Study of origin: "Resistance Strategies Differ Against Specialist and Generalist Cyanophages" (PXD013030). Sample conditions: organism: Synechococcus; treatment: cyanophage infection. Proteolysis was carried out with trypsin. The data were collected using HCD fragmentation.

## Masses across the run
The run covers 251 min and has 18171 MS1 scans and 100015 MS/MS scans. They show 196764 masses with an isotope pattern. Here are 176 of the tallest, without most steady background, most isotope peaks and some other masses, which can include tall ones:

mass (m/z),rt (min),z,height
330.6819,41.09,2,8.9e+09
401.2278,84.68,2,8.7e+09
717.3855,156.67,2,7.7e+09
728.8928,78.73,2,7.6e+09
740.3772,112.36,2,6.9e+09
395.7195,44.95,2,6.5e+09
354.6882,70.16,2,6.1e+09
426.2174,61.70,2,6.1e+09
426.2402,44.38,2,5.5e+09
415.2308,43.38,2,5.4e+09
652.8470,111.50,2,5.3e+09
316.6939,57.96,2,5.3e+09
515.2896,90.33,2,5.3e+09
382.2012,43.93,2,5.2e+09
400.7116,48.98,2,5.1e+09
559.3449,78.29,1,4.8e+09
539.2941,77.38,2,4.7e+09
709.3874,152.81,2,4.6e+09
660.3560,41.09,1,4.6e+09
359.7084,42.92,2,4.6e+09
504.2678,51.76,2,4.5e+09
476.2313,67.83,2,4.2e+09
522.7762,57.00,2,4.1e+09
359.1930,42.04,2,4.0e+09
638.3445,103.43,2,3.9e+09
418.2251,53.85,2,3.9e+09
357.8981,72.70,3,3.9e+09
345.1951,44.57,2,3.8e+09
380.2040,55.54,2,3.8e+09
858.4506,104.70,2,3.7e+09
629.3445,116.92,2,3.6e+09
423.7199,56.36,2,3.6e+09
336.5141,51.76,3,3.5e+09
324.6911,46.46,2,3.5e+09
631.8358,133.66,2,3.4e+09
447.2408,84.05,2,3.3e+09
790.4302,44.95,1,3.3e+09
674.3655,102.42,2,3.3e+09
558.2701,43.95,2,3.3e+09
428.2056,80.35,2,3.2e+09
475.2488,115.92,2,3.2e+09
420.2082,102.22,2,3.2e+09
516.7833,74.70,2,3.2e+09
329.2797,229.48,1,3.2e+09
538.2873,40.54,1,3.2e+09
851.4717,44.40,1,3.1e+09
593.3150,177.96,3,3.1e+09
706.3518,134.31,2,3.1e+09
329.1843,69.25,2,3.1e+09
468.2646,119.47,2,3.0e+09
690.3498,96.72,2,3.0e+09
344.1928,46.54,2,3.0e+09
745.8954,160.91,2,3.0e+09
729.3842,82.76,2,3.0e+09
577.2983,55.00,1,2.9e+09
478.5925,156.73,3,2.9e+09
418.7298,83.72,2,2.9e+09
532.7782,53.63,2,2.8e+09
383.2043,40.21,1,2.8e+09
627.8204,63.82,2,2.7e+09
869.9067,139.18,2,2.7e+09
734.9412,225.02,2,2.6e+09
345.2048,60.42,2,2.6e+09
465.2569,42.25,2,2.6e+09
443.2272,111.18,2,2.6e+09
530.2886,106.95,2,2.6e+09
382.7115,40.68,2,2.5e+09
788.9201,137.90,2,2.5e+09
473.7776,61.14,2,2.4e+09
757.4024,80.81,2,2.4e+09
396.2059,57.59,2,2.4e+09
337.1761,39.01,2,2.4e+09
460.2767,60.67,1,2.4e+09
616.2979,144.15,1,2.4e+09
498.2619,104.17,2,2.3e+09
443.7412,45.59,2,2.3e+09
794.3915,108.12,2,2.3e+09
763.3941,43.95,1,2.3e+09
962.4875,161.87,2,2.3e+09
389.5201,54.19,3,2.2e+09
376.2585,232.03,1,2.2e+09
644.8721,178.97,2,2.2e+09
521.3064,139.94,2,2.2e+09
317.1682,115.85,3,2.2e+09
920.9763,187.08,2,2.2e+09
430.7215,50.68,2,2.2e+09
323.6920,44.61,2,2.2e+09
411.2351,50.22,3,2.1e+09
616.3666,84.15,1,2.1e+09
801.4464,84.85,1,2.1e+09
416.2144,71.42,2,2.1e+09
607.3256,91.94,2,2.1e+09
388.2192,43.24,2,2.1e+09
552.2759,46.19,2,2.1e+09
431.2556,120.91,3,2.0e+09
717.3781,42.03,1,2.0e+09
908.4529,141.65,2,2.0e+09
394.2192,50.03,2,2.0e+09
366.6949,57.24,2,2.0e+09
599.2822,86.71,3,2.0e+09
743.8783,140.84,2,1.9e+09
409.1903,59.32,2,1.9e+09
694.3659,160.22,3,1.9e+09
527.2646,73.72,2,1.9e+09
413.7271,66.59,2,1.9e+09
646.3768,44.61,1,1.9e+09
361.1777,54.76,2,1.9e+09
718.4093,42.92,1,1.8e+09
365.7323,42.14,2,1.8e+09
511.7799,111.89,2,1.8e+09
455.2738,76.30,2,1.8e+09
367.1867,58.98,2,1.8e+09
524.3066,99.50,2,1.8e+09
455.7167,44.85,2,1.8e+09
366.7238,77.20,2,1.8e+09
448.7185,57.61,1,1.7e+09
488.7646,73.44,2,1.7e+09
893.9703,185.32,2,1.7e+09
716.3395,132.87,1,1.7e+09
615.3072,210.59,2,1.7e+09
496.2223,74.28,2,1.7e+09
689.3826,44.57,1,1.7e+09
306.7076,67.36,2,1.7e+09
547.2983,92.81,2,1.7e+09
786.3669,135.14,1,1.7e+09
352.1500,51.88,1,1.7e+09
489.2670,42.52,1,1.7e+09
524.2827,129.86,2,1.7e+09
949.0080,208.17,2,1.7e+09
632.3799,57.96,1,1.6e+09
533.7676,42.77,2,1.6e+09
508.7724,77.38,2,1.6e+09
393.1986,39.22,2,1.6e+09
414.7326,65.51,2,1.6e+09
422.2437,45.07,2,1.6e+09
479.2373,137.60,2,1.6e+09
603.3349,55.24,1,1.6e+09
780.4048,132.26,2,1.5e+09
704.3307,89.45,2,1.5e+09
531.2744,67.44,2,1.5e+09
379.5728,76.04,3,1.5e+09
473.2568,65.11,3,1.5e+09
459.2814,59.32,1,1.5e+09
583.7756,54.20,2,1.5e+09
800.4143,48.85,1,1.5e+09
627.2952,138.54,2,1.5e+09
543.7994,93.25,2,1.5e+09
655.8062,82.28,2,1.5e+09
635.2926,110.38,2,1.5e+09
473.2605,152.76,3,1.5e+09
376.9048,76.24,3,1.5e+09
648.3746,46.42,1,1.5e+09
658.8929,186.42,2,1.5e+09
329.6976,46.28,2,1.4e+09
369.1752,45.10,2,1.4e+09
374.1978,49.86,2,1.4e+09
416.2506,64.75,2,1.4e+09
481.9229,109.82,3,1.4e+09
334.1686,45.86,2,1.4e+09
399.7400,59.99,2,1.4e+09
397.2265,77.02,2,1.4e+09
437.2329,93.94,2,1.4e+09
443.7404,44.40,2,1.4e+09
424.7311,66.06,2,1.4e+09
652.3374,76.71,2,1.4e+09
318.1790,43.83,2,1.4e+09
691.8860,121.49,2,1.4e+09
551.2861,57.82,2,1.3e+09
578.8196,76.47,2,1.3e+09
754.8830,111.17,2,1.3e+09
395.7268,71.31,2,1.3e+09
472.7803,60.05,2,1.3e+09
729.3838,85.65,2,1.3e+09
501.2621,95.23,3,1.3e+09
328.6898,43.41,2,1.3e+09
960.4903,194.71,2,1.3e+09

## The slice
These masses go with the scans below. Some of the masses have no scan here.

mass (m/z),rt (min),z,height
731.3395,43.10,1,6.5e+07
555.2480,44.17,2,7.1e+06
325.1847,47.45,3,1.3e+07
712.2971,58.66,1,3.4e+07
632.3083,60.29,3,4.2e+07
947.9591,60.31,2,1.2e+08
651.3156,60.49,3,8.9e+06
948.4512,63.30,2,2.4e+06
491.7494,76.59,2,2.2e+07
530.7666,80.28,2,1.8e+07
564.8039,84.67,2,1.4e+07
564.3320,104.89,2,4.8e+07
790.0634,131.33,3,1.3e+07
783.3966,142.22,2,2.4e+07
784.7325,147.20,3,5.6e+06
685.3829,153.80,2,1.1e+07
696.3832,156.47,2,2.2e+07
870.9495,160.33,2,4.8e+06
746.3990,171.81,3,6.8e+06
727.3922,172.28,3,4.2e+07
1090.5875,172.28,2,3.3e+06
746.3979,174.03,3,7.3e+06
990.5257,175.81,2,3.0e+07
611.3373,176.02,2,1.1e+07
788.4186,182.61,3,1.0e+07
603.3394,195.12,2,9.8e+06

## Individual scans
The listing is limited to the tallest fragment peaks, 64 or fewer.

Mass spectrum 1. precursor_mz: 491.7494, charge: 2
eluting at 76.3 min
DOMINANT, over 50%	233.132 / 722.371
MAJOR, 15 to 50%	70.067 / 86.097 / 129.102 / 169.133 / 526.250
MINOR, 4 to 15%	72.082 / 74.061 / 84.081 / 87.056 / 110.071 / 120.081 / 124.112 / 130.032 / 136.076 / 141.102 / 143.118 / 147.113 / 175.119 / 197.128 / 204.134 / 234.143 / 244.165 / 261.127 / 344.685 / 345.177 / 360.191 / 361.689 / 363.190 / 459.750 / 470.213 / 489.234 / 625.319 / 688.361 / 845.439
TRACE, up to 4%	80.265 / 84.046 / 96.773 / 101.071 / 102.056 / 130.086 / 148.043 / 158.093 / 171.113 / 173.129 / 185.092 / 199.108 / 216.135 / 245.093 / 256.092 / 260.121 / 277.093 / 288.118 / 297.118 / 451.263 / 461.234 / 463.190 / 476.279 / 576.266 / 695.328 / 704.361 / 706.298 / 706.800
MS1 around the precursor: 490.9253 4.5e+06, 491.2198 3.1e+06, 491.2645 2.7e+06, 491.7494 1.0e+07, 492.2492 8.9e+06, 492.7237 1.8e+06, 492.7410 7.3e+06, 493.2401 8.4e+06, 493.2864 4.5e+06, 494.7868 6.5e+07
Sequence: M[Oxidation]LPVYESK
Posterior probability: 99%
Ions assigned:
imm(P): 70.067
imm(V): 72.082
imm(E-H2O): 84.046
imm(K-NH3): 84.081
imm(L/I): 86.097
imm(E): 102.056
y(1)-H2O: 129.102
y(1)-NH3: 130.086
imm(Y): 136.076
y(1): 147.113
b(2)-CH4SO: 197.128
y(2)-H2O: 216.135
a(2): 233.132
y(2): 234.143
b(2): 261.127
y(3)-H2O: 345.177
internal-PVY: 360.191
y(6)++: 361.689
y(3): 363.190
parent-CH4SO++: 459.750
internal-PVYE: 489.234
y(4): 526.250
internal-PVYES: 576.266
y(5): 625.319
y(6)-H2O: 704.361
y(6): 722.371

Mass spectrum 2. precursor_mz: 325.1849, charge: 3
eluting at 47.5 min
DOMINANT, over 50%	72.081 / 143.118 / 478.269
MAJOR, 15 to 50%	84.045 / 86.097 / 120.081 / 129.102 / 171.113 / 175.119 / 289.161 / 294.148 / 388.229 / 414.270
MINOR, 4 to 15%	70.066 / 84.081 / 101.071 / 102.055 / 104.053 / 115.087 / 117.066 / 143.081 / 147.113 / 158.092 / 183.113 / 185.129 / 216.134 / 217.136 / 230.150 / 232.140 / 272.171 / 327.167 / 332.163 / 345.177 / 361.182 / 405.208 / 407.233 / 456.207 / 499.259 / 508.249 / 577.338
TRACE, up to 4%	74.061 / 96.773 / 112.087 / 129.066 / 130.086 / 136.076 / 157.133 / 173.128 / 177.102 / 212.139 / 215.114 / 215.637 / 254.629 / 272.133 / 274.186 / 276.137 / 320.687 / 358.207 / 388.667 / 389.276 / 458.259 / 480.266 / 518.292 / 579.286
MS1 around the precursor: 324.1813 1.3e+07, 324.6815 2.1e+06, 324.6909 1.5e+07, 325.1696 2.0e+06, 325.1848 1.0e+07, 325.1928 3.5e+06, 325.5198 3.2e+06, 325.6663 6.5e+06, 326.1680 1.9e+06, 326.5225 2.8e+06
Sequence: SKELQVGGR
Posterior probability: 99%
Ions assigned:
imm(V): 72.081
imm(E-H2O): 84.045
imm(K-NH3): 84.081
imm(L/I): 86.097
imm(Q): 101.071
imm(E): 102.055
imm(R-NH3): 112.087
y(1)-NH3: 158.092
y(1): 175.119
y(2)-NH3: 215.114
b(2): 216.134
y(2): 232.140
y(3)-NH3: 272.133
y(3): 289.161
b(3)-H2O: 327.167
b(3): 345.177
y(4): 388.229
b(4): 458.259
y(5)-NH3: 499.259

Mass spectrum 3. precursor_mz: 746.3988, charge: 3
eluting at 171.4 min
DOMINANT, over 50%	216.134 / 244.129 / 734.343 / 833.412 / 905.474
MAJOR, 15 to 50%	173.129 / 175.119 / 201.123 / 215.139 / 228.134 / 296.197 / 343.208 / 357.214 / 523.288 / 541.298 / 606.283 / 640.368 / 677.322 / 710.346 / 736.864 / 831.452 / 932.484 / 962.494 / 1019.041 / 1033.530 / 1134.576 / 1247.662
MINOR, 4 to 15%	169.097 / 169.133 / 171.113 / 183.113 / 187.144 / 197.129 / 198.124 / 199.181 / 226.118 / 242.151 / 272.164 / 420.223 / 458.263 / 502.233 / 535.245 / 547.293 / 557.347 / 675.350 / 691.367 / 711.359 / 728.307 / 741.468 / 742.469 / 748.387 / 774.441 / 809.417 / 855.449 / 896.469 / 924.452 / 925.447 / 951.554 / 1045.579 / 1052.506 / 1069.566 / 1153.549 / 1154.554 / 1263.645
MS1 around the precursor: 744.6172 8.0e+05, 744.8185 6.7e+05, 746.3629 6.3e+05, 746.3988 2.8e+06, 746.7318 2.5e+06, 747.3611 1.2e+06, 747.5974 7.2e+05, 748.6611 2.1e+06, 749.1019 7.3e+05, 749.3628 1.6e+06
Sequence: VTINPALAH[Carbamidomethyl]GISSEVGSIETGK
Posterior probability: 20%
Other contenders: VTINPALAHGISSEVGSIE[Carbamidomethyl]TGK (15%); another sequence or form (65%)
The doubt is over which residue is modified.
Ions assigned for the first candidate:
a(2): 173.129
b(2)-H2O: 183.113
b(2): 201.123
b(3)-H2O: 296.197
y(7): 691.367
y(18)-H2O++: 896.469
y(18)++: 905.474
y(19)++: 962.494
y(20)++: 1019.041
y(21)++: 1069.566
y(13): 1263.645

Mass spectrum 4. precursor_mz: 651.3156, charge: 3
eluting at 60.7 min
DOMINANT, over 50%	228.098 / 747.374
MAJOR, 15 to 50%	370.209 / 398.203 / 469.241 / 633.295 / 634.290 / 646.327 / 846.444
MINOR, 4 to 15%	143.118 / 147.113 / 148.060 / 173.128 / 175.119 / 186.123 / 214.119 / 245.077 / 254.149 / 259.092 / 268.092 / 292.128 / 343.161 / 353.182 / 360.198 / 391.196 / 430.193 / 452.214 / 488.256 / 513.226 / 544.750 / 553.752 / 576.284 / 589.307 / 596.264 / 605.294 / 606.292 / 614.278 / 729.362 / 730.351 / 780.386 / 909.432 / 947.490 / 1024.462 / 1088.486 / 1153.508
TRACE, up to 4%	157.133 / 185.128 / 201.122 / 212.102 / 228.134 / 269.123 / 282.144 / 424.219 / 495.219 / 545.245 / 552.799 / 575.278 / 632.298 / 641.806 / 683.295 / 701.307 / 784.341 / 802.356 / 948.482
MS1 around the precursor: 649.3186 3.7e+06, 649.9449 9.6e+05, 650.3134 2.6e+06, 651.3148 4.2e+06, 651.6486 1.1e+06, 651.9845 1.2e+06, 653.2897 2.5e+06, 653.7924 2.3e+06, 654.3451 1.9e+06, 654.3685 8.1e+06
Sequence: [Carbamidomethyl]-VGESTTSTGQTVTGTQANR
Posterior probability: 65%
Other contenders: another sequence or form (35%)
Ions assigned:
y(1): 175.119
a(2): 186.123
b(2): 214.119
b(3): 343.161
y(3): 360.198
b(4): 430.193
y(4): 488.256
b(5)-H2O: 513.226
y(5): 589.307
b(6)-H2O: 614.278
y(6): 646.327
b(7)-H2O: 701.307
y(7)-H2O: 729.362
y(7)-NH3: 730.351
y(7): 747.374
b(8)-H2O: 802.356
y(8): 846.444
y(9): 947.490
b(11)-H2O: 1088.486

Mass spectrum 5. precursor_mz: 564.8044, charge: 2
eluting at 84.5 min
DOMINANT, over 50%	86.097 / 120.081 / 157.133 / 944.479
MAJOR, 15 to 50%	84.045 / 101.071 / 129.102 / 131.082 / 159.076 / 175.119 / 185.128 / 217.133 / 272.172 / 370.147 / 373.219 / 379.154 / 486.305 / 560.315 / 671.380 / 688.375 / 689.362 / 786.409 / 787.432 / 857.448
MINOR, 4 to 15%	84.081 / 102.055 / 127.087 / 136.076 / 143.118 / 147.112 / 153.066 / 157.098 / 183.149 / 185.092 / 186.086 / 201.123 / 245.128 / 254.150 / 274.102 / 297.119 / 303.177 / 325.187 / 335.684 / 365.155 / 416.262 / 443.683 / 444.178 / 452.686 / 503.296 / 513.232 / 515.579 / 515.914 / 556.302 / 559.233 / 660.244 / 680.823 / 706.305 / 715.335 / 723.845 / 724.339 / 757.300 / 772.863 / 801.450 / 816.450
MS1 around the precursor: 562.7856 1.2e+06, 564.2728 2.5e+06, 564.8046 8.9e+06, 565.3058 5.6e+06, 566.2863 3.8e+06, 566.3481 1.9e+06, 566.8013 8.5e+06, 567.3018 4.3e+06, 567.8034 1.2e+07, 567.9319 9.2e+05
Sequence: ALSADGQLTPR
Posterior probability: 99%
Ions assigned:
imm(Q-NH3): 84.045
imm(L/I): 86.097
imm(Q): 101.071
internal-SA-CO: 131.082
a(2): 157.133
internal-SA: 159.076
y(1): 175.119
b(2): 185.128
internal-GQ: 186.086
internal-LS: 201.123
b(3)-H2O: 254.150
y(2): 272.172
internal-SAD: 274.102
b(4)-H2O: 325.187
y(3): 373.219
y(4): 486.305
y(6): 671.380
y(7): 786.409
y(9): 944.479

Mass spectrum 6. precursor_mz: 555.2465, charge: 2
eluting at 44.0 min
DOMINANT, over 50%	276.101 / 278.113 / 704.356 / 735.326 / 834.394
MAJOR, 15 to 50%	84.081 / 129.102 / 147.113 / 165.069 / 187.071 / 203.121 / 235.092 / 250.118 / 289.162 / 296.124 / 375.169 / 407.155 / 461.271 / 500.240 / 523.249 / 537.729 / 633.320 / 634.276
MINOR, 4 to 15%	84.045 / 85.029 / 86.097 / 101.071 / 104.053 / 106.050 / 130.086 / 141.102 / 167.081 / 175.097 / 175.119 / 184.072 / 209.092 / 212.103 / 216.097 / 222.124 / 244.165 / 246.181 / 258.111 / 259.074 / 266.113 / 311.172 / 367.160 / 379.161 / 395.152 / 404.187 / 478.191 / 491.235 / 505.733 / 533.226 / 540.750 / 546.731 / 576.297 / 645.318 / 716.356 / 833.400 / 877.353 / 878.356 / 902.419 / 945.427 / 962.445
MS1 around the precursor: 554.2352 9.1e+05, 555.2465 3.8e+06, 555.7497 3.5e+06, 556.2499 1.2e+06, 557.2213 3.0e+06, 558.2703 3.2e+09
Sequence: M[Oxidation]QVTTEDGGR
Posterior probability: 99%
Ions assigned:
imm(E-H2O): 84.045
imm(Q): 101.071
imm(M): 104.053
y(1): 175.119
b(2)-CH4SO: 212.103
y(5)-H2O++: 258.111
b(2)-NH3: 259.074
b(2): 276.101
y(3): 289.162
b(3)-CH4SO: 311.172
b(3): 375.169
y(4): 404.187
parent-CH4SO++: 523.249
y(5): 533.226
parent-NH3++: 546.731
y(6): 634.276
y(7): 735.326
y(8): 834.394
b(8): 878.356
y(9)-NH3: 945.427
y(9): 962.445

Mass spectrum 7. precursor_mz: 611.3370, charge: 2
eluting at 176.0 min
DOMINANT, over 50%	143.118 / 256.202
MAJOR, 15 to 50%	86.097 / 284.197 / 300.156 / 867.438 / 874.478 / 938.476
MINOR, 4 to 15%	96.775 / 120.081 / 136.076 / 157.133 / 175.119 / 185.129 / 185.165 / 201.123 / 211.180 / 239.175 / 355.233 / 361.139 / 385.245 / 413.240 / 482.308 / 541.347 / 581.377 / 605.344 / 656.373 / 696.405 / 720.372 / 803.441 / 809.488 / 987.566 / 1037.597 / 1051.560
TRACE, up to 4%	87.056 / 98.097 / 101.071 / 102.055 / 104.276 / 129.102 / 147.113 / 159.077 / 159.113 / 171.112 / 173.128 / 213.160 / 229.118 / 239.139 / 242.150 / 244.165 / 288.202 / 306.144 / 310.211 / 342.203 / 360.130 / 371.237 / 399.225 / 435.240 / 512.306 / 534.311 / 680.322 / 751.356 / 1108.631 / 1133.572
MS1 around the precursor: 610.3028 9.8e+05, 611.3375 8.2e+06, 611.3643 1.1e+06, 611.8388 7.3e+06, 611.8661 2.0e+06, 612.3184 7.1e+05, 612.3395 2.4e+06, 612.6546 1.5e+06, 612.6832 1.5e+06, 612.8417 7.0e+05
Sequence: [Carbamidomethyl]-LLAFDAVM[Oxidation]LR
Posterior probability: 85%
Other contenders: another sequence or form (15%)
Ions assigned:
imm(L/I): 86.097
imm(F): 120.081
a(1): 143.118
internal-LA-CO: 157.133
b(1): 171.112
y(1): 175.119
internal-LA: 185.129
a(2): 256.202
b(2): 284.197
y(2): 288.202
b(3): 355.233
y(3)-CH4SO: 371.237
y(3): 435.240
y(4): 534.311
y(5)-CH4SO: 541.347
y(5): 605.344
y(6)-CH4SO: 656.373
y(6): 720.372
y(7)-CH4SO: 803.441
y(7): 867.438
y(8)-CH4SO: 874.478
y(8): 938.476
y(9)-CH4SO: 987.566
y(9): 1051.560

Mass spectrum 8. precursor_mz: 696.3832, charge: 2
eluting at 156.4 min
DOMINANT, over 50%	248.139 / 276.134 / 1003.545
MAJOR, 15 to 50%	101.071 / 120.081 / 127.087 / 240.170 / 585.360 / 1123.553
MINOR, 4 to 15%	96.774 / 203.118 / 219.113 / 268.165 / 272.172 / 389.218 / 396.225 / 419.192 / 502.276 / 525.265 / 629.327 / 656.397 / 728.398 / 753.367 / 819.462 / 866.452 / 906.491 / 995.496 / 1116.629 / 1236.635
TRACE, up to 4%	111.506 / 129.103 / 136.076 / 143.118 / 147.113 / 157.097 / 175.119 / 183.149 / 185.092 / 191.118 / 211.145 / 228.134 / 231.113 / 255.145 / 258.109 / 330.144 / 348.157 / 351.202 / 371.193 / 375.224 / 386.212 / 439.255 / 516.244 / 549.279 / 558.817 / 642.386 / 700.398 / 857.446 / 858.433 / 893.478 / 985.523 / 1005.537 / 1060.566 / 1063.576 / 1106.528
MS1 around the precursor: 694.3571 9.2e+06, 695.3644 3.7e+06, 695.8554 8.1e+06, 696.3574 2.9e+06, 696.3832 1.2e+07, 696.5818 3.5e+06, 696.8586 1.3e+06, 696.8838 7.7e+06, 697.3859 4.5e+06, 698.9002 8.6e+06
Sequence: [Carbamidomethyl]-AFLPSYAPIVEK
Posterior probability: 65%
Other contenders: another sequence or form (35%)
Ions assigned:
a(1): 101.071
imm(F): 120.081
y(1)-H2O: 129.103
imm(Y): 136.076
y(1): 147.113
internal-PS-CO: 157.097
internal-LP-CO: 183.149
internal-PS: 185.092
internal-LP: 211.145
a(2): 248.139
b(2): 276.134
internal-PSY-H2O: 330.144
internal-PSY: 348.157
y(3): 375.224
b(3): 389.218
internal-PSYA: 419.192
internal-PIVE: 439.255
y(9)++: 502.276
internal-PSYAP: 516.244
y(10)++: 558.817
y(5): 585.360
internal-PSYAPI: 629.327
y(6): 656.397
y(7): 819.462
y(8): 906.491
y(9): 1003.545

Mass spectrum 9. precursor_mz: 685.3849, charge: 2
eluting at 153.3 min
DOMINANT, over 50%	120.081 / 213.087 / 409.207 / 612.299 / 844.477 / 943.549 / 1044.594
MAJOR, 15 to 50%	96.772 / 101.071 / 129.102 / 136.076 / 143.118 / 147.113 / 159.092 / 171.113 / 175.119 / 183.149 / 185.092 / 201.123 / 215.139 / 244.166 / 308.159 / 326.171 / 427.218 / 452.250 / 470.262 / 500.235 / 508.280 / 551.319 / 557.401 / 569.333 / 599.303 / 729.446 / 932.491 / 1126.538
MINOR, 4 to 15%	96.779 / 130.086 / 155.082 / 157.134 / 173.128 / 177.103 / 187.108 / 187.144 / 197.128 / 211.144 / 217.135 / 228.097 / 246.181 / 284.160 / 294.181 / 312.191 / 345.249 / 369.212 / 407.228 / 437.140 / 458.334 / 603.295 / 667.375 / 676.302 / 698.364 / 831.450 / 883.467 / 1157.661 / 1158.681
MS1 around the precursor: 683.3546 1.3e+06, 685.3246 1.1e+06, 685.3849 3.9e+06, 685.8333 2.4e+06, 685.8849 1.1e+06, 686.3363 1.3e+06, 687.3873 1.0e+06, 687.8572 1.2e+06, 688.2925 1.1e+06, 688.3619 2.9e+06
Sequence: DPITVN[Deamidated]GDVLVVK
Posterior probability: 99%
Ions assigned:
y(1)-H2O: 129.102
y(1)-NH3: 130.086
y(1): 147.113
internal-TV-CO: 173.128
internal-PI-CO: 183.149
a(2): 185.092
internal-IT-CO: 187.144
internal-IT-H2O: 197.128
internal-TV: 201.123
internal-PI: 211.144
b(2): 213.087
internal-IT: 215.139
y(2): 246.181
internal-PIT-H2O: 294.181
b(3)-H2O: 308.159
internal-PIT: 312.191
b(3): 326.171
y(3): 345.249
b(4)-H2O: 409.207
b(4): 427.218
y(4): 458.334
b(5)-H2O: 508.280
y(5): 557.401
y(7): 729.446
y(8): 844.477
y(9): 943.549
y(10): 1044.594

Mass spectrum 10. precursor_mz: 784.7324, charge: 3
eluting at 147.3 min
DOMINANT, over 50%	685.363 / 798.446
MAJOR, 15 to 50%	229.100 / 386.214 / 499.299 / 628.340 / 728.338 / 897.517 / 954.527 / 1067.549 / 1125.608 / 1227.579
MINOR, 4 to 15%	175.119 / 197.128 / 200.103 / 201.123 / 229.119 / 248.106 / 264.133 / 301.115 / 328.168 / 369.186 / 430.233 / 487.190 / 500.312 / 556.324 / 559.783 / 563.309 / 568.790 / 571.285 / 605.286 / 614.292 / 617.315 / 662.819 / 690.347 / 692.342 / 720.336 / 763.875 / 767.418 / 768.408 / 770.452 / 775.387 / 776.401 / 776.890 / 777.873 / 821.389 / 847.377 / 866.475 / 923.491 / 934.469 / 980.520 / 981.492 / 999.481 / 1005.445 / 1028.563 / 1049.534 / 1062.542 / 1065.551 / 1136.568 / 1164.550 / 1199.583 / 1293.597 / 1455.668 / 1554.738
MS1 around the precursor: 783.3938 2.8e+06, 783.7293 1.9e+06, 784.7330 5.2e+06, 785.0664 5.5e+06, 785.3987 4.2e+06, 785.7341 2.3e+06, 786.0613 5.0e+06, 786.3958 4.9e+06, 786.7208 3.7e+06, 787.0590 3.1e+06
Sequence: VEGERPVVGGSC[Carbamidomethyl]PMVIGELPGGR
Posterior probability: 99%
Ions assigned:
y(1): 175.119
internal-PV: 197.128
a(2): 201.123
internal-PM: 229.100
b(2): 229.119
internal-PMV: 328.168
y(4)-NH3: 369.186
y(4): 386.214
y(5): 499.299
y(11)++: 563.309
b(5): 571.285
b(12)-H2O++: 605.286
b(12)++: 614.292
y(6): 628.340
b(13)++: 662.819
y(7): 685.363
b(14)++: 728.338
b(15)++: 777.873
y(8): 798.446
b(8): 866.475
y(9): 897.517
b(9): 923.491
b(10): 980.520
y(10): 1028.563
b(11)-H2O: 1049.534
y(21)++: 1062.542
b(11): 1067.549
y(11): 1125.608
a(12): 1199.583
b(12): 1227.579
b(14): 1455.668
b(15): 1554.738

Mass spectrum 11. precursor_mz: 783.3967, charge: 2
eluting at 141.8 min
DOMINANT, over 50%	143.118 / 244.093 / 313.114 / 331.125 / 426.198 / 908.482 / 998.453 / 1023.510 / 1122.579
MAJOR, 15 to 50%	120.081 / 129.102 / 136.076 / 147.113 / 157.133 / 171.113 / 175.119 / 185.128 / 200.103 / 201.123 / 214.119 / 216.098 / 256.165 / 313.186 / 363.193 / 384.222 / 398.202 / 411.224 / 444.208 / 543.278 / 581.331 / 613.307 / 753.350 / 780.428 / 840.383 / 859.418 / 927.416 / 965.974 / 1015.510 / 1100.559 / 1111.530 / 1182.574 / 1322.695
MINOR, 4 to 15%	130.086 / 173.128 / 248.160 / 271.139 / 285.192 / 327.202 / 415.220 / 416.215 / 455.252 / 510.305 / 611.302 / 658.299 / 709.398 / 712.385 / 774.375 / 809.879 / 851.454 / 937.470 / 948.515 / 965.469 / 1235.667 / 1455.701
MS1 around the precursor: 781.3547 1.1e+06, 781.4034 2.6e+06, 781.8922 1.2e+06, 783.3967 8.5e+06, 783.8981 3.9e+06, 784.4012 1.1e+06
Sequence: ALAQALASSGFADTSR
Posterior probability: 99%
Ions assigned:
imm(F): 120.081
a(2): 157.133
y(1): 175.119
b(2): 185.128
b(3): 256.165
internal-AQA: 271.139
internal-LAQ: 313.186
b(4): 384.222
y(7): 753.350
y(8): 840.383
y(9): 927.416
y(10): 998.453
y(11): 1111.530
y(12): 1182.574

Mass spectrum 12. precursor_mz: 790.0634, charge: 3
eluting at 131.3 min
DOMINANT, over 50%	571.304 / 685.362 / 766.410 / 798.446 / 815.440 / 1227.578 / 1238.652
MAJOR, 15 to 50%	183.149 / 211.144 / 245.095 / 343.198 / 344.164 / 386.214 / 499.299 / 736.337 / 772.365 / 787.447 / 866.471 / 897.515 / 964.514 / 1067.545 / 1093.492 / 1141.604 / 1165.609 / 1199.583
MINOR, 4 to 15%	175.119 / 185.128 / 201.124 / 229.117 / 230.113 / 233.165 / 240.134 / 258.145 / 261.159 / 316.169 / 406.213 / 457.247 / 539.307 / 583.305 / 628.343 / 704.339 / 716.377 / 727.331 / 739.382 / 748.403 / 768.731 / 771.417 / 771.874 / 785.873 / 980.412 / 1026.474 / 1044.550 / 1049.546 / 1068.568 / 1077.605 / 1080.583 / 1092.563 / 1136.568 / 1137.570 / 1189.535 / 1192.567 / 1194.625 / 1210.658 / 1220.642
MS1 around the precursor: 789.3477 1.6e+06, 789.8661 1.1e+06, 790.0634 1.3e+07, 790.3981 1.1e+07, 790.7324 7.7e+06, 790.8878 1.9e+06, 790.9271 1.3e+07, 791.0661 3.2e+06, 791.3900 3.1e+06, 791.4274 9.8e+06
Relative to scan 10, this peptide measures about 15.99 Da heavier. Shared peaks include scan 10's b(12), y(1), y(4), y(5), y(6), y(7), y(8) and y(9). Moved by the same mass, divided by the ion's charge: that scan's b(14)++ to 736.337, b(15)++ to 785.873, y(10) to 1044.550, y(11) to 1141.604, y(11)++ to 571.304.
Sequence: VEGERPVVGGSC[Carbamidomethyl]PM[Oxidation]VIGELPGGR
Posterior probability: 99%
Ions assigned:
y(1): 175.119
internal-LP-CO: 183.149
a(2): 201.124
internal-LP: 211.144
b(2): 229.117
internal-PM[Oxidation]: 245.095
a(3): 258.145
internal-PM[Oxidation]V: 344.164
y(4): 386.214
internal-PM[Oxidation]VI: 457.247
y(5): 499.299
y(11)-CH4SO++: 539.307
y(11)++: 571.304
y(6): 628.343
y(7): 685.362
b(14)-H2O++: 727.331
b(14)++: 736.337
parent-CH4SO+++: 768.731
b(15)++: 785.873
y(8): 798.446
b(8): 866.471
y(9): 897.515
y(10): 1044.550
b(11)-H2O: 1049.546
b(11): 1067.545
y(11)-CH4SO: 1077.605
y(11): 1141.604
a(12): 1199.583
b(12): 1227.578
Another precursor seems to contribute: RLPEGYVPPAGTPLN/2 at m/z 790.93, with y(3) 343.198, b(6) 716.377, y(8) 766.410, b(7) 815.440, b(10) 1080.583, b(12) 1238.652

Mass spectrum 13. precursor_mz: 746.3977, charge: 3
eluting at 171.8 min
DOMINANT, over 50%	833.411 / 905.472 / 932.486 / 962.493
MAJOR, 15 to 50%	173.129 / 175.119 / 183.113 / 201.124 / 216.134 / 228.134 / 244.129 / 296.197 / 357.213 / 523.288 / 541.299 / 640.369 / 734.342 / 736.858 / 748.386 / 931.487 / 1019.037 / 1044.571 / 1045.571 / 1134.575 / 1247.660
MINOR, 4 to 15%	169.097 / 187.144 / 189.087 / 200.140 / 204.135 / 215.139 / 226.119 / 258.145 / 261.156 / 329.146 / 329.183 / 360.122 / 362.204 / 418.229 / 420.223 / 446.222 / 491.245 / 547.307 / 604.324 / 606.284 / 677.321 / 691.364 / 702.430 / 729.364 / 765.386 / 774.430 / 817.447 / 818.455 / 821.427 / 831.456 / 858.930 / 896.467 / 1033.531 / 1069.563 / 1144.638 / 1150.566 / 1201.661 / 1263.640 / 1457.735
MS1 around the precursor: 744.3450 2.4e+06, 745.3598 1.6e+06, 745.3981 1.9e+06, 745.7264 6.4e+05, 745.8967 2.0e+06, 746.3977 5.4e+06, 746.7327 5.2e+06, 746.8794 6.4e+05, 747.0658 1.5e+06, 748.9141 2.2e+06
Sequence: not identified

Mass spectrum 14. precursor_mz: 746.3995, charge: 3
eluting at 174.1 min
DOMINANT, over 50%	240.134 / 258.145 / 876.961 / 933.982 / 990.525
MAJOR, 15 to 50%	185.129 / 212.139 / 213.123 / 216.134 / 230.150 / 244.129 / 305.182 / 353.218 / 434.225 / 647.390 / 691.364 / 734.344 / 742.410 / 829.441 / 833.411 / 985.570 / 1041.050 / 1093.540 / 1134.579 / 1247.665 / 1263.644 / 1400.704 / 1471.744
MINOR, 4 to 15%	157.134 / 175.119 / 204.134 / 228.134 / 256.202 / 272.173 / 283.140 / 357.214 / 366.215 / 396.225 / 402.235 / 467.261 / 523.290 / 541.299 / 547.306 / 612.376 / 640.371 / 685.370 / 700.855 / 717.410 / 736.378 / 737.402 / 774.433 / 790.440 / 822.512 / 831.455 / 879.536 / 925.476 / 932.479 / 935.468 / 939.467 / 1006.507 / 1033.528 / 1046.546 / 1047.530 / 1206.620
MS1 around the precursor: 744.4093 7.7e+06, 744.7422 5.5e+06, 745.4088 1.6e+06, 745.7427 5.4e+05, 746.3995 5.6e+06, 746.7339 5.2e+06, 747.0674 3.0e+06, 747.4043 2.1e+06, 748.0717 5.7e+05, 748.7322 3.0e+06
Sequence: [Carbamidomethyl]-VTINPALAHGISSEVGSIETGK
Posterior probability: 75%
Other contenders: another sequence or form (25%)
Ions assigned:
internal-AL-CO: 157.134
internal-AL: 185.129
y(2): 204.134
internal-IN: 228.134
a(2): 230.150
b(2)-H2O: 240.134
internal-VGS: 244.129
b(2): 258.145
internal-NPA: 283.140
y(3): 305.182
b(3)-H2O: 353.218
internal-VGSI: 357.214
internal-INPA: 396.225
y(4): 434.225
b(4)-H2O: 467.261
y(5): 547.306
y(7): 691.364
y(14)++: 700.855
y(15)++: 736.378
y(8): 790.440
y(18)++: 876.961
y(19)-NH3++: 925.476
y(19)++: 933.982
y(20)++: 990.525
y(10): 1006.507
y(21)++: 1041.050
y(11): 1093.540
y(12): 1206.620
y(13): 1263.644
y(14): 1400.704
y(15): 1471.744

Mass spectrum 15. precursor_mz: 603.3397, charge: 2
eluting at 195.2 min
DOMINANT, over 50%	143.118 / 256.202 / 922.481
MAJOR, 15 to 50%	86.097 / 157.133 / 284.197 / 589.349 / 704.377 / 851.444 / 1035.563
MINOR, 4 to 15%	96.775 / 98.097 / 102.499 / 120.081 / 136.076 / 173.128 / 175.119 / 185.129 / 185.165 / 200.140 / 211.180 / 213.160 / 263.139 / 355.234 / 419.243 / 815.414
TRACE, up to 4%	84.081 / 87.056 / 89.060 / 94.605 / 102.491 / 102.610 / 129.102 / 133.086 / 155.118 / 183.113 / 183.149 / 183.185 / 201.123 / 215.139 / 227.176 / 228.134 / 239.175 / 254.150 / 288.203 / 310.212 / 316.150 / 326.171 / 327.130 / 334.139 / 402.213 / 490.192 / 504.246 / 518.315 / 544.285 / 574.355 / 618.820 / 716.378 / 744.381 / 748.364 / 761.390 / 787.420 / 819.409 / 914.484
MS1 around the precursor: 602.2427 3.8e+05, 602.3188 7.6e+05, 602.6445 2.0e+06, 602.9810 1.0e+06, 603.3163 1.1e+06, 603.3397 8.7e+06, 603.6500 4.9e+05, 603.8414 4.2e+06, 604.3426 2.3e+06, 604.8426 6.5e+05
Compared with scan 7, this peptide measures about 15.99 Da lighter. Recurring here: that scan's b(2), b(3), y(1) and y(2). Moved by the same mass: scan 7's y(3) to 419.243, y(4) to 518.315, y(5) to 589.349, y(6) to 704.377, y(7) to 851.444.
Sequence: [Carbamidomethyl]-LLAFDAVMLR
Posterior probability: 85%
Other contenders: another sequence or form (15%)
Ions assigned:
imm(L/I): 86.097
imm(F): 120.081
a(1): 143.118
internal-LA-CO: 157.133
y(1): 175.119
internal-LA: 185.129
a(2): 256.202
b(2): 284.197
y(2): 288.203
internal-AFD: 334.139
b(3): 355.234
y(3)-NH3: 402.213
y(3): 419.243
y(4): 518.315
y(5): 589.349
y(6): 704.377
y(7): 851.444
y(8): 922.481
y(9): 1035.563

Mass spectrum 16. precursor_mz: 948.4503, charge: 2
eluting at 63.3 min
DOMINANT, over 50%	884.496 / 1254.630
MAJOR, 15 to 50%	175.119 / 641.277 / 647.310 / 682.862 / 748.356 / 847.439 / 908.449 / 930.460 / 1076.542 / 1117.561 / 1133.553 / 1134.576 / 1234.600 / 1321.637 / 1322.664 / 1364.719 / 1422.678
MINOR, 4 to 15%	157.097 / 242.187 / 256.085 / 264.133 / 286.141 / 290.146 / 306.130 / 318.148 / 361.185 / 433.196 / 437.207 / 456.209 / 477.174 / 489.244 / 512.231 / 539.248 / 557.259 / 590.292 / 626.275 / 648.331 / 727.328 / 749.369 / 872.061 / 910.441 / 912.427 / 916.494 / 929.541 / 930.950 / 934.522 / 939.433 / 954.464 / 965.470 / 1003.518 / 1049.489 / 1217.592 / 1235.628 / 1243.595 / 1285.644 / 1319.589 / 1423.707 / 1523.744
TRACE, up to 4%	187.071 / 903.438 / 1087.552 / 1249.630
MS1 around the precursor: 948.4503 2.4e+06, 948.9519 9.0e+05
Sequence: VGESTTSTGQTVTGTQAN[Deamidated]R
Posterior probability: 99%
Ions assigned:
b(2): 157.097
y(1): 175.119
internal-GE: 187.071
b(3): 286.141
y(2): 290.146
y(3): 361.185
b(5)-H2O: 456.209
y(4): 489.244
b(6)-H2O: 557.259
y(5): 590.292
y(6): 647.310
y(7): 748.356
y(8): 847.439
y(9)-H2O: 930.460
parent-H2O++: 939.433
b(11): 1049.489
y(10): 1076.542
y(11): 1133.553
y(12)-NH3: 1217.592
y(12): 1234.600
y(13): 1321.637
y(14): 1422.678
y(15): 1523.744

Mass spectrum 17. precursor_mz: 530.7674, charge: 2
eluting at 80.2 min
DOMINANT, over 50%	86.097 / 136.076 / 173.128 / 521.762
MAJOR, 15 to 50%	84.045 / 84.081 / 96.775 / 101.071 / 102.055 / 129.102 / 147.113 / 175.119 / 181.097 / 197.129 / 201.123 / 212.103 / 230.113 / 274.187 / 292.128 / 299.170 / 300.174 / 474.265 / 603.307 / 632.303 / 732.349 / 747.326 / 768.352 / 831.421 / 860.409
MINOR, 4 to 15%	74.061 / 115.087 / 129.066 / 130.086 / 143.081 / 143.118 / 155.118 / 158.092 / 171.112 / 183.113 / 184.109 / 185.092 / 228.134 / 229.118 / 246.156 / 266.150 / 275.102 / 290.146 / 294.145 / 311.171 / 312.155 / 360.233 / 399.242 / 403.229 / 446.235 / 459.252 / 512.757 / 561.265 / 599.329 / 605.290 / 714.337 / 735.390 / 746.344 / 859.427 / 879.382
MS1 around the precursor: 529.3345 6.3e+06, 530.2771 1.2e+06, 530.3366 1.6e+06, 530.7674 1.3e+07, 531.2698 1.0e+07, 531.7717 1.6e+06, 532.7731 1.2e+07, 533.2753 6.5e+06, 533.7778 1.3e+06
Sequence: QTVEEAIDR
Posterior probability: 99%
Ions assigned:
imm(T): 74.061
imm(E-H2O): 84.045
imm(L/I): 86.097
a(1): 101.071
imm(E): 102.055
y(1)-NH3: 158.092
y(1): 175.119
b(2)-H2O: 212.103
b(2): 230.113
y(2): 290.146
b(3)-H2O: 311.171
b(3)-NH3: 312.155
y(3): 403.229
y(4): 474.265
parent-H2O++: 521.762
y(5): 603.307
y(6)-H2O: 714.337
y(6): 732.349
y(7): 831.421

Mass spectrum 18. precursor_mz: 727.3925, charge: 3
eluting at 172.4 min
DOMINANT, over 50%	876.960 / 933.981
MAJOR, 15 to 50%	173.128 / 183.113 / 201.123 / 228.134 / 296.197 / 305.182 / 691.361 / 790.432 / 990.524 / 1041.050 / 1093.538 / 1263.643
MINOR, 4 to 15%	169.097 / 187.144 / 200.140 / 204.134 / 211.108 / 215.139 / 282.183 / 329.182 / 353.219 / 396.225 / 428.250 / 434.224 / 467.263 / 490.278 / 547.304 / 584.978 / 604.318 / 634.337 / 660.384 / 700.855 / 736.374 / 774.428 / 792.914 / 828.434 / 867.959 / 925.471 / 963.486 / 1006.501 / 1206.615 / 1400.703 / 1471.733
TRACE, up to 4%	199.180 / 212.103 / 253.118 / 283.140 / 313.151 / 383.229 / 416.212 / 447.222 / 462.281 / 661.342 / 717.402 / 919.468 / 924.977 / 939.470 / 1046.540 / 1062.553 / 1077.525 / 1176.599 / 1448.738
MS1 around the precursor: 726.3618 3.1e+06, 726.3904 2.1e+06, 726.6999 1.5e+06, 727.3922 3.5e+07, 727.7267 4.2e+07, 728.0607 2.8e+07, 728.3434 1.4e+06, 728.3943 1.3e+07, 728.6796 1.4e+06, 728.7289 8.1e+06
Sequence: VTINPALAHGISSEVGSIETGK
Posterior probability: 99%
Ions assigned:
internal-PA: 169.097
a(2): 173.128
b(2)-H2O: 183.113
internal-TI-CO: 187.144
internal-IN-CO: 200.140
b(2): 201.123
y(2): 204.134
internal-NP: 212.103
internal-TI: 215.139
internal-IN: 228.134
internal-PAL: 282.183
internal-NPA: 283.140
b(3)-H2O: 296.197
y(3): 305.182
internal-TIN: 329.182
internal-PALA: 353.219
internal-INPA: 396.225
y(4)-H2O: 416.212
b(4): 428.250
y(4): 434.224
internal-PALAH: 490.278
y(5): 547.304
y(6): 634.337
y(7): 691.361
y(14)++: 700.855
y(15)++: 736.374
y(8): 790.432
y(16)++: 792.914
y(17)++: 828.434
y(18)-H2O++: 867.959
y(18)++: 876.960
y(9): 919.468
y(19)-H2O++: 924.977
y(19)-NH3++: 925.471
y(19)++: 933.981
y(20)++: 990.524
y(10): 1006.501
y(21)++: 1041.050
y(11): 1093.538
y(12): 1206.615
y(13): 1263.643
y(14): 1400.703
y(15): 1471.733

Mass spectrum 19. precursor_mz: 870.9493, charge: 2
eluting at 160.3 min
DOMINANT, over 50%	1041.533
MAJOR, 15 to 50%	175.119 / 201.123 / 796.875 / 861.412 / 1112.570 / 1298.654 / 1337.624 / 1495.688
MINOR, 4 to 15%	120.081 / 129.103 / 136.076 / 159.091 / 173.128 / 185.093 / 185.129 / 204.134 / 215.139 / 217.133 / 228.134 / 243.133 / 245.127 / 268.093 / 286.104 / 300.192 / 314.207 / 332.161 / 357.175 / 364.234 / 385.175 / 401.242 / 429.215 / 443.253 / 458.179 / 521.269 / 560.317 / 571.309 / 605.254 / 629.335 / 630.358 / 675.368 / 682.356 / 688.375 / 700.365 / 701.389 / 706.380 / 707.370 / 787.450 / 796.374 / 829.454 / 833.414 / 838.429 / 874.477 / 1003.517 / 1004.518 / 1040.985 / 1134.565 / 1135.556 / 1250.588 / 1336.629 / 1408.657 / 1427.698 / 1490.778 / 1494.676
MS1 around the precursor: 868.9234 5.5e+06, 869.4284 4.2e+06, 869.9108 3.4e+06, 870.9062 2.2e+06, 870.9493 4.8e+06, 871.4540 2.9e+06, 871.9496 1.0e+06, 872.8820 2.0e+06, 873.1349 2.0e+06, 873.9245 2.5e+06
Sequence: TVLEWAPDQAPLGSTR
Posterior probability: 99%
Ions assigned:
imm(W): 159.091
a(2): 173.128
y(1): 175.119
b(2): 201.123
internal-LE-CO: 215.139
internal-LE: 243.133
b(3): 314.207
internal-LEW: 429.215
b(4): 443.253
y(10)++: 521.269
b(5): 629.335
y(6): 630.358
b(6)-H2O: 682.356
b(6): 700.365
y(7): 701.389
y(8): 829.454
y(10): 1041.533
y(11): 1112.570
y(12): 1298.654
y(13): 1427.698

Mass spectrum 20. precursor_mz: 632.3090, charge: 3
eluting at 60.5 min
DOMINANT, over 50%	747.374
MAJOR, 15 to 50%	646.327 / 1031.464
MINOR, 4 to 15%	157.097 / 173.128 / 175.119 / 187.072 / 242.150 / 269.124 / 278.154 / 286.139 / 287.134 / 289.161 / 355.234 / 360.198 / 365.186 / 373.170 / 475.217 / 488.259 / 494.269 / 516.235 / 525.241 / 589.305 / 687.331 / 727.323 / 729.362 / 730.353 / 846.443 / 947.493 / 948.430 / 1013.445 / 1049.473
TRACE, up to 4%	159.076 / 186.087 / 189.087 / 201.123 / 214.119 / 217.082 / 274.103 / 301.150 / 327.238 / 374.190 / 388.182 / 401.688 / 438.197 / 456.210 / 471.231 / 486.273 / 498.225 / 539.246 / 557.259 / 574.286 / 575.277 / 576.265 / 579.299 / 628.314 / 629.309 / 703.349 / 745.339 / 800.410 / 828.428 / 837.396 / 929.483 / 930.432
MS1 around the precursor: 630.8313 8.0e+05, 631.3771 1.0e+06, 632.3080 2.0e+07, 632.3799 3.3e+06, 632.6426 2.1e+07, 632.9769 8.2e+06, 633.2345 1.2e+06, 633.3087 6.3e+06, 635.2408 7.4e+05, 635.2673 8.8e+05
Against scan 16, this peptide measures about 0.98 Da lighter. Recurring here: that scan's b(2), b(3), b(11) and y(1). Shifted by that mass: scan 16's y(2) to 289.161, y(3) to 360.198, y(4) to 488.259, y(5) to 589.305, y(6) to 646.327.
Sequence: VGESTTSTGQTVTGTQANR
Posterior probability: 99%
Ions assigned:
b(2): 157.097
internal-TG: 159.076
internal-TV-CO: 173.128
y(1): 175.119
internal-GQ: 186.087
internal-GE: 187.072
internal-ST: 189.087
internal-TV: 201.123
internal-ES: 217.082
internal-TGQ-H2O: 269.124
internal-GES: 274.103
b(3): 286.139
internal-TGQ: 287.134
y(2): 289.161
internal-TQA: 301.150
y(3): 360.198
y(7)-H2O++: 365.186
b(4): 373.170
y(7)++: 374.190
internal-TGQT: 388.182
b(5)-H2O: 456.210
y(4)-NH3: 471.231
y(4): 488.259
b(6)-H2O: 557.259
y(5): 589.305
y(6)-H2O: 628.314
y(6): 646.327
y(7)-H2O: 729.362
y(7)-NH3: 730.353
b(8)-H2O: 745.339
y(7): 747.374
y(8)-H2O: 828.428
y(8): 846.443
y(9)-H2O: 929.483
y(9): 947.493
b(10): 948.430
b(11)-H2O: 1031.464
b(11): 1049.473

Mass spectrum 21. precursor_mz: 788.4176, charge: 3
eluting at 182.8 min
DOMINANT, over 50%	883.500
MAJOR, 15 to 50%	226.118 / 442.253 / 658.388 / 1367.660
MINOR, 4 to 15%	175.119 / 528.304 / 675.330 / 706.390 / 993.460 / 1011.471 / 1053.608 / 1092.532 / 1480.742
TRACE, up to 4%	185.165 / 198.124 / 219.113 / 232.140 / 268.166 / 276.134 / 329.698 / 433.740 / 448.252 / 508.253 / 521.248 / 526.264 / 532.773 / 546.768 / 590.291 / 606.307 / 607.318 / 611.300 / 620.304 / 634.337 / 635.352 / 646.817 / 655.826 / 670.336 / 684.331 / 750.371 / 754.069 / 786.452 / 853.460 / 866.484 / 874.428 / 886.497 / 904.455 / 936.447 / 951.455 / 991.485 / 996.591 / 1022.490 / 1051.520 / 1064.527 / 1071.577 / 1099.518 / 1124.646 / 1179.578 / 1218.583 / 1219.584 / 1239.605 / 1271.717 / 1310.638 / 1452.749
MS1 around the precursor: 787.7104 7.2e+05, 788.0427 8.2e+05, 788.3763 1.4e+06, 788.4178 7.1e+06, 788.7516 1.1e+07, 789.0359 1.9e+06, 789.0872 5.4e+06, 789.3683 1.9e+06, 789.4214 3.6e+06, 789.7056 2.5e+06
Sequence: TSPVLHN[Deamidated]GEGVFAGLPQPLTATR
Posterior probability: 98%
Ions assigned:
y(1): 175.119
internal-PQ-CO: 198.124
internal-FA: 219.113
internal-PQ: 226.118
internal-GLP: 268.166
internal-FAG: 276.134
y(6)++: 329.698
y(8)-NH3++: 433.740
y(8)++: 442.253
y(4): 448.252
b(11)++: 546.768
b(12)-H2O++: 611.300
b(12)++: 620.304
b(6): 635.352
b(13)-H2O++: 646.817
b(13)++: 655.826
y(6): 658.388
b(14)-H2O++: 675.330
b(14)++: 684.331
b(7): 750.371
y(7): 786.452
y(8)-NH3: 866.484
y(8): 883.500
b(9): 936.447
b(10): 993.460
y(9): 996.591
y(10): 1053.608
b(11): 1092.532
y(11): 1124.646
b(12): 1239.605
y(12): 1271.717
b(13): 1310.638
b(14): 1367.660
a(15): 1452.749
b(15): 1480.742

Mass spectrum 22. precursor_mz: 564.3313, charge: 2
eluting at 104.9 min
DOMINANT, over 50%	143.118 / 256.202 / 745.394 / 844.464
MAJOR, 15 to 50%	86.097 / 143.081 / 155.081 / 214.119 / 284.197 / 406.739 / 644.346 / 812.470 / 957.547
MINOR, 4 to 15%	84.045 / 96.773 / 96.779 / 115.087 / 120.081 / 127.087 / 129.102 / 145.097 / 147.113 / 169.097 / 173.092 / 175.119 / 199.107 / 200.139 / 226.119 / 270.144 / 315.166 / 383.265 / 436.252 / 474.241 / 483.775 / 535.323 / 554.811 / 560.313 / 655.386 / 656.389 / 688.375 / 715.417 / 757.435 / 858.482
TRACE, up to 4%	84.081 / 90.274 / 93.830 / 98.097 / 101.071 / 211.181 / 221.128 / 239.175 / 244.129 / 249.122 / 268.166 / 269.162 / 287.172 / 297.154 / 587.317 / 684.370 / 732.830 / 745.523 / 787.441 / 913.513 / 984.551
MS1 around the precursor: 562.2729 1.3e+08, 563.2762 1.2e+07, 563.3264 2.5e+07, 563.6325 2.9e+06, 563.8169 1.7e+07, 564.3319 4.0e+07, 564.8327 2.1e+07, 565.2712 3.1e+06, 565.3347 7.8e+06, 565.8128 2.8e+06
Sequence: [Carbamidomethyl]-ILVTGIANNR
Posterior probability: 80%
Other contenders: another sequence or form (20%)
Ions assigned:
imm(L/I): 86.097
a(1): 143.118
y(1): 175.119
a(2): 256.202
b(2): 284.197
b(3): 383.265
y(4): 474.241
y(6): 644.346
y(7): 745.394
y(8): 844.464
y(9): 957.547

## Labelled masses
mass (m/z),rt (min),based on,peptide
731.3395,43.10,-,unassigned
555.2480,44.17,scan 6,M[Oxidation]QVTTEDGGR
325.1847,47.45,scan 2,SKELQVGGR
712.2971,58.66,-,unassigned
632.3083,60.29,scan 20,VGESTTSTGQTVTGTQANR
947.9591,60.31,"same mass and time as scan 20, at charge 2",VGESTTSTGQTVTGTQANR
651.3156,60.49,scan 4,[Carbamidomethyl]-VGESTTSTGQTVTGTQANR (uncertain)
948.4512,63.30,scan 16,VGESTTSTGQTVTGTQAN[Deamidated]R
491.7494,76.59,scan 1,M[Oxidation]LPVYESK
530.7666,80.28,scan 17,QTVEEAIDR
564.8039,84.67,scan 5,ALSADGQLTPR
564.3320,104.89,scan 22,[Carbamidomethyl]-ILVTGIANNR (uncertain)
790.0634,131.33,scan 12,VEGERPVVGGSC[Carbamidomethyl]PM[Oxidation]VIGELPGGR
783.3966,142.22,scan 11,ALAQALASSGFADTSR
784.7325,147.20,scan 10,VEGERPVVGGSC[Carbamidomethyl]PMVIGELPGGR
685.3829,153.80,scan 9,DPITVN[Deamidated]GDVLVVK
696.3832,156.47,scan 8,[Carbamidomethyl]-AFLPSYAPIVEK (uncertain)
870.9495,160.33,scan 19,TVLEWAPDQAPLGSTR
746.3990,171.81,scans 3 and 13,VTINPALAH[Carbamidomethyl]GISSEVGSIETGK (only a guess)
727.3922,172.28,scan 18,VTINPALAHGISSEVGSIETGK
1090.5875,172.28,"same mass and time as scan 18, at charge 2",VTINPALAHGISSEVGSIETGK
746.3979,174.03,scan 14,[Carbamidomethyl]-VTINPALAHGISSEVGSIETGK (uncertain)
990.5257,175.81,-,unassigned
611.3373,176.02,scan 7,[Carbamidomethyl]-LLAFDAVM[Oxidation]LR
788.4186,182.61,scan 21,TSPVLHN[Deamidated]GEGVFAGLPQPLTATR
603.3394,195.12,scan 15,[Carbamidomethyl]-LLAFDAVMLR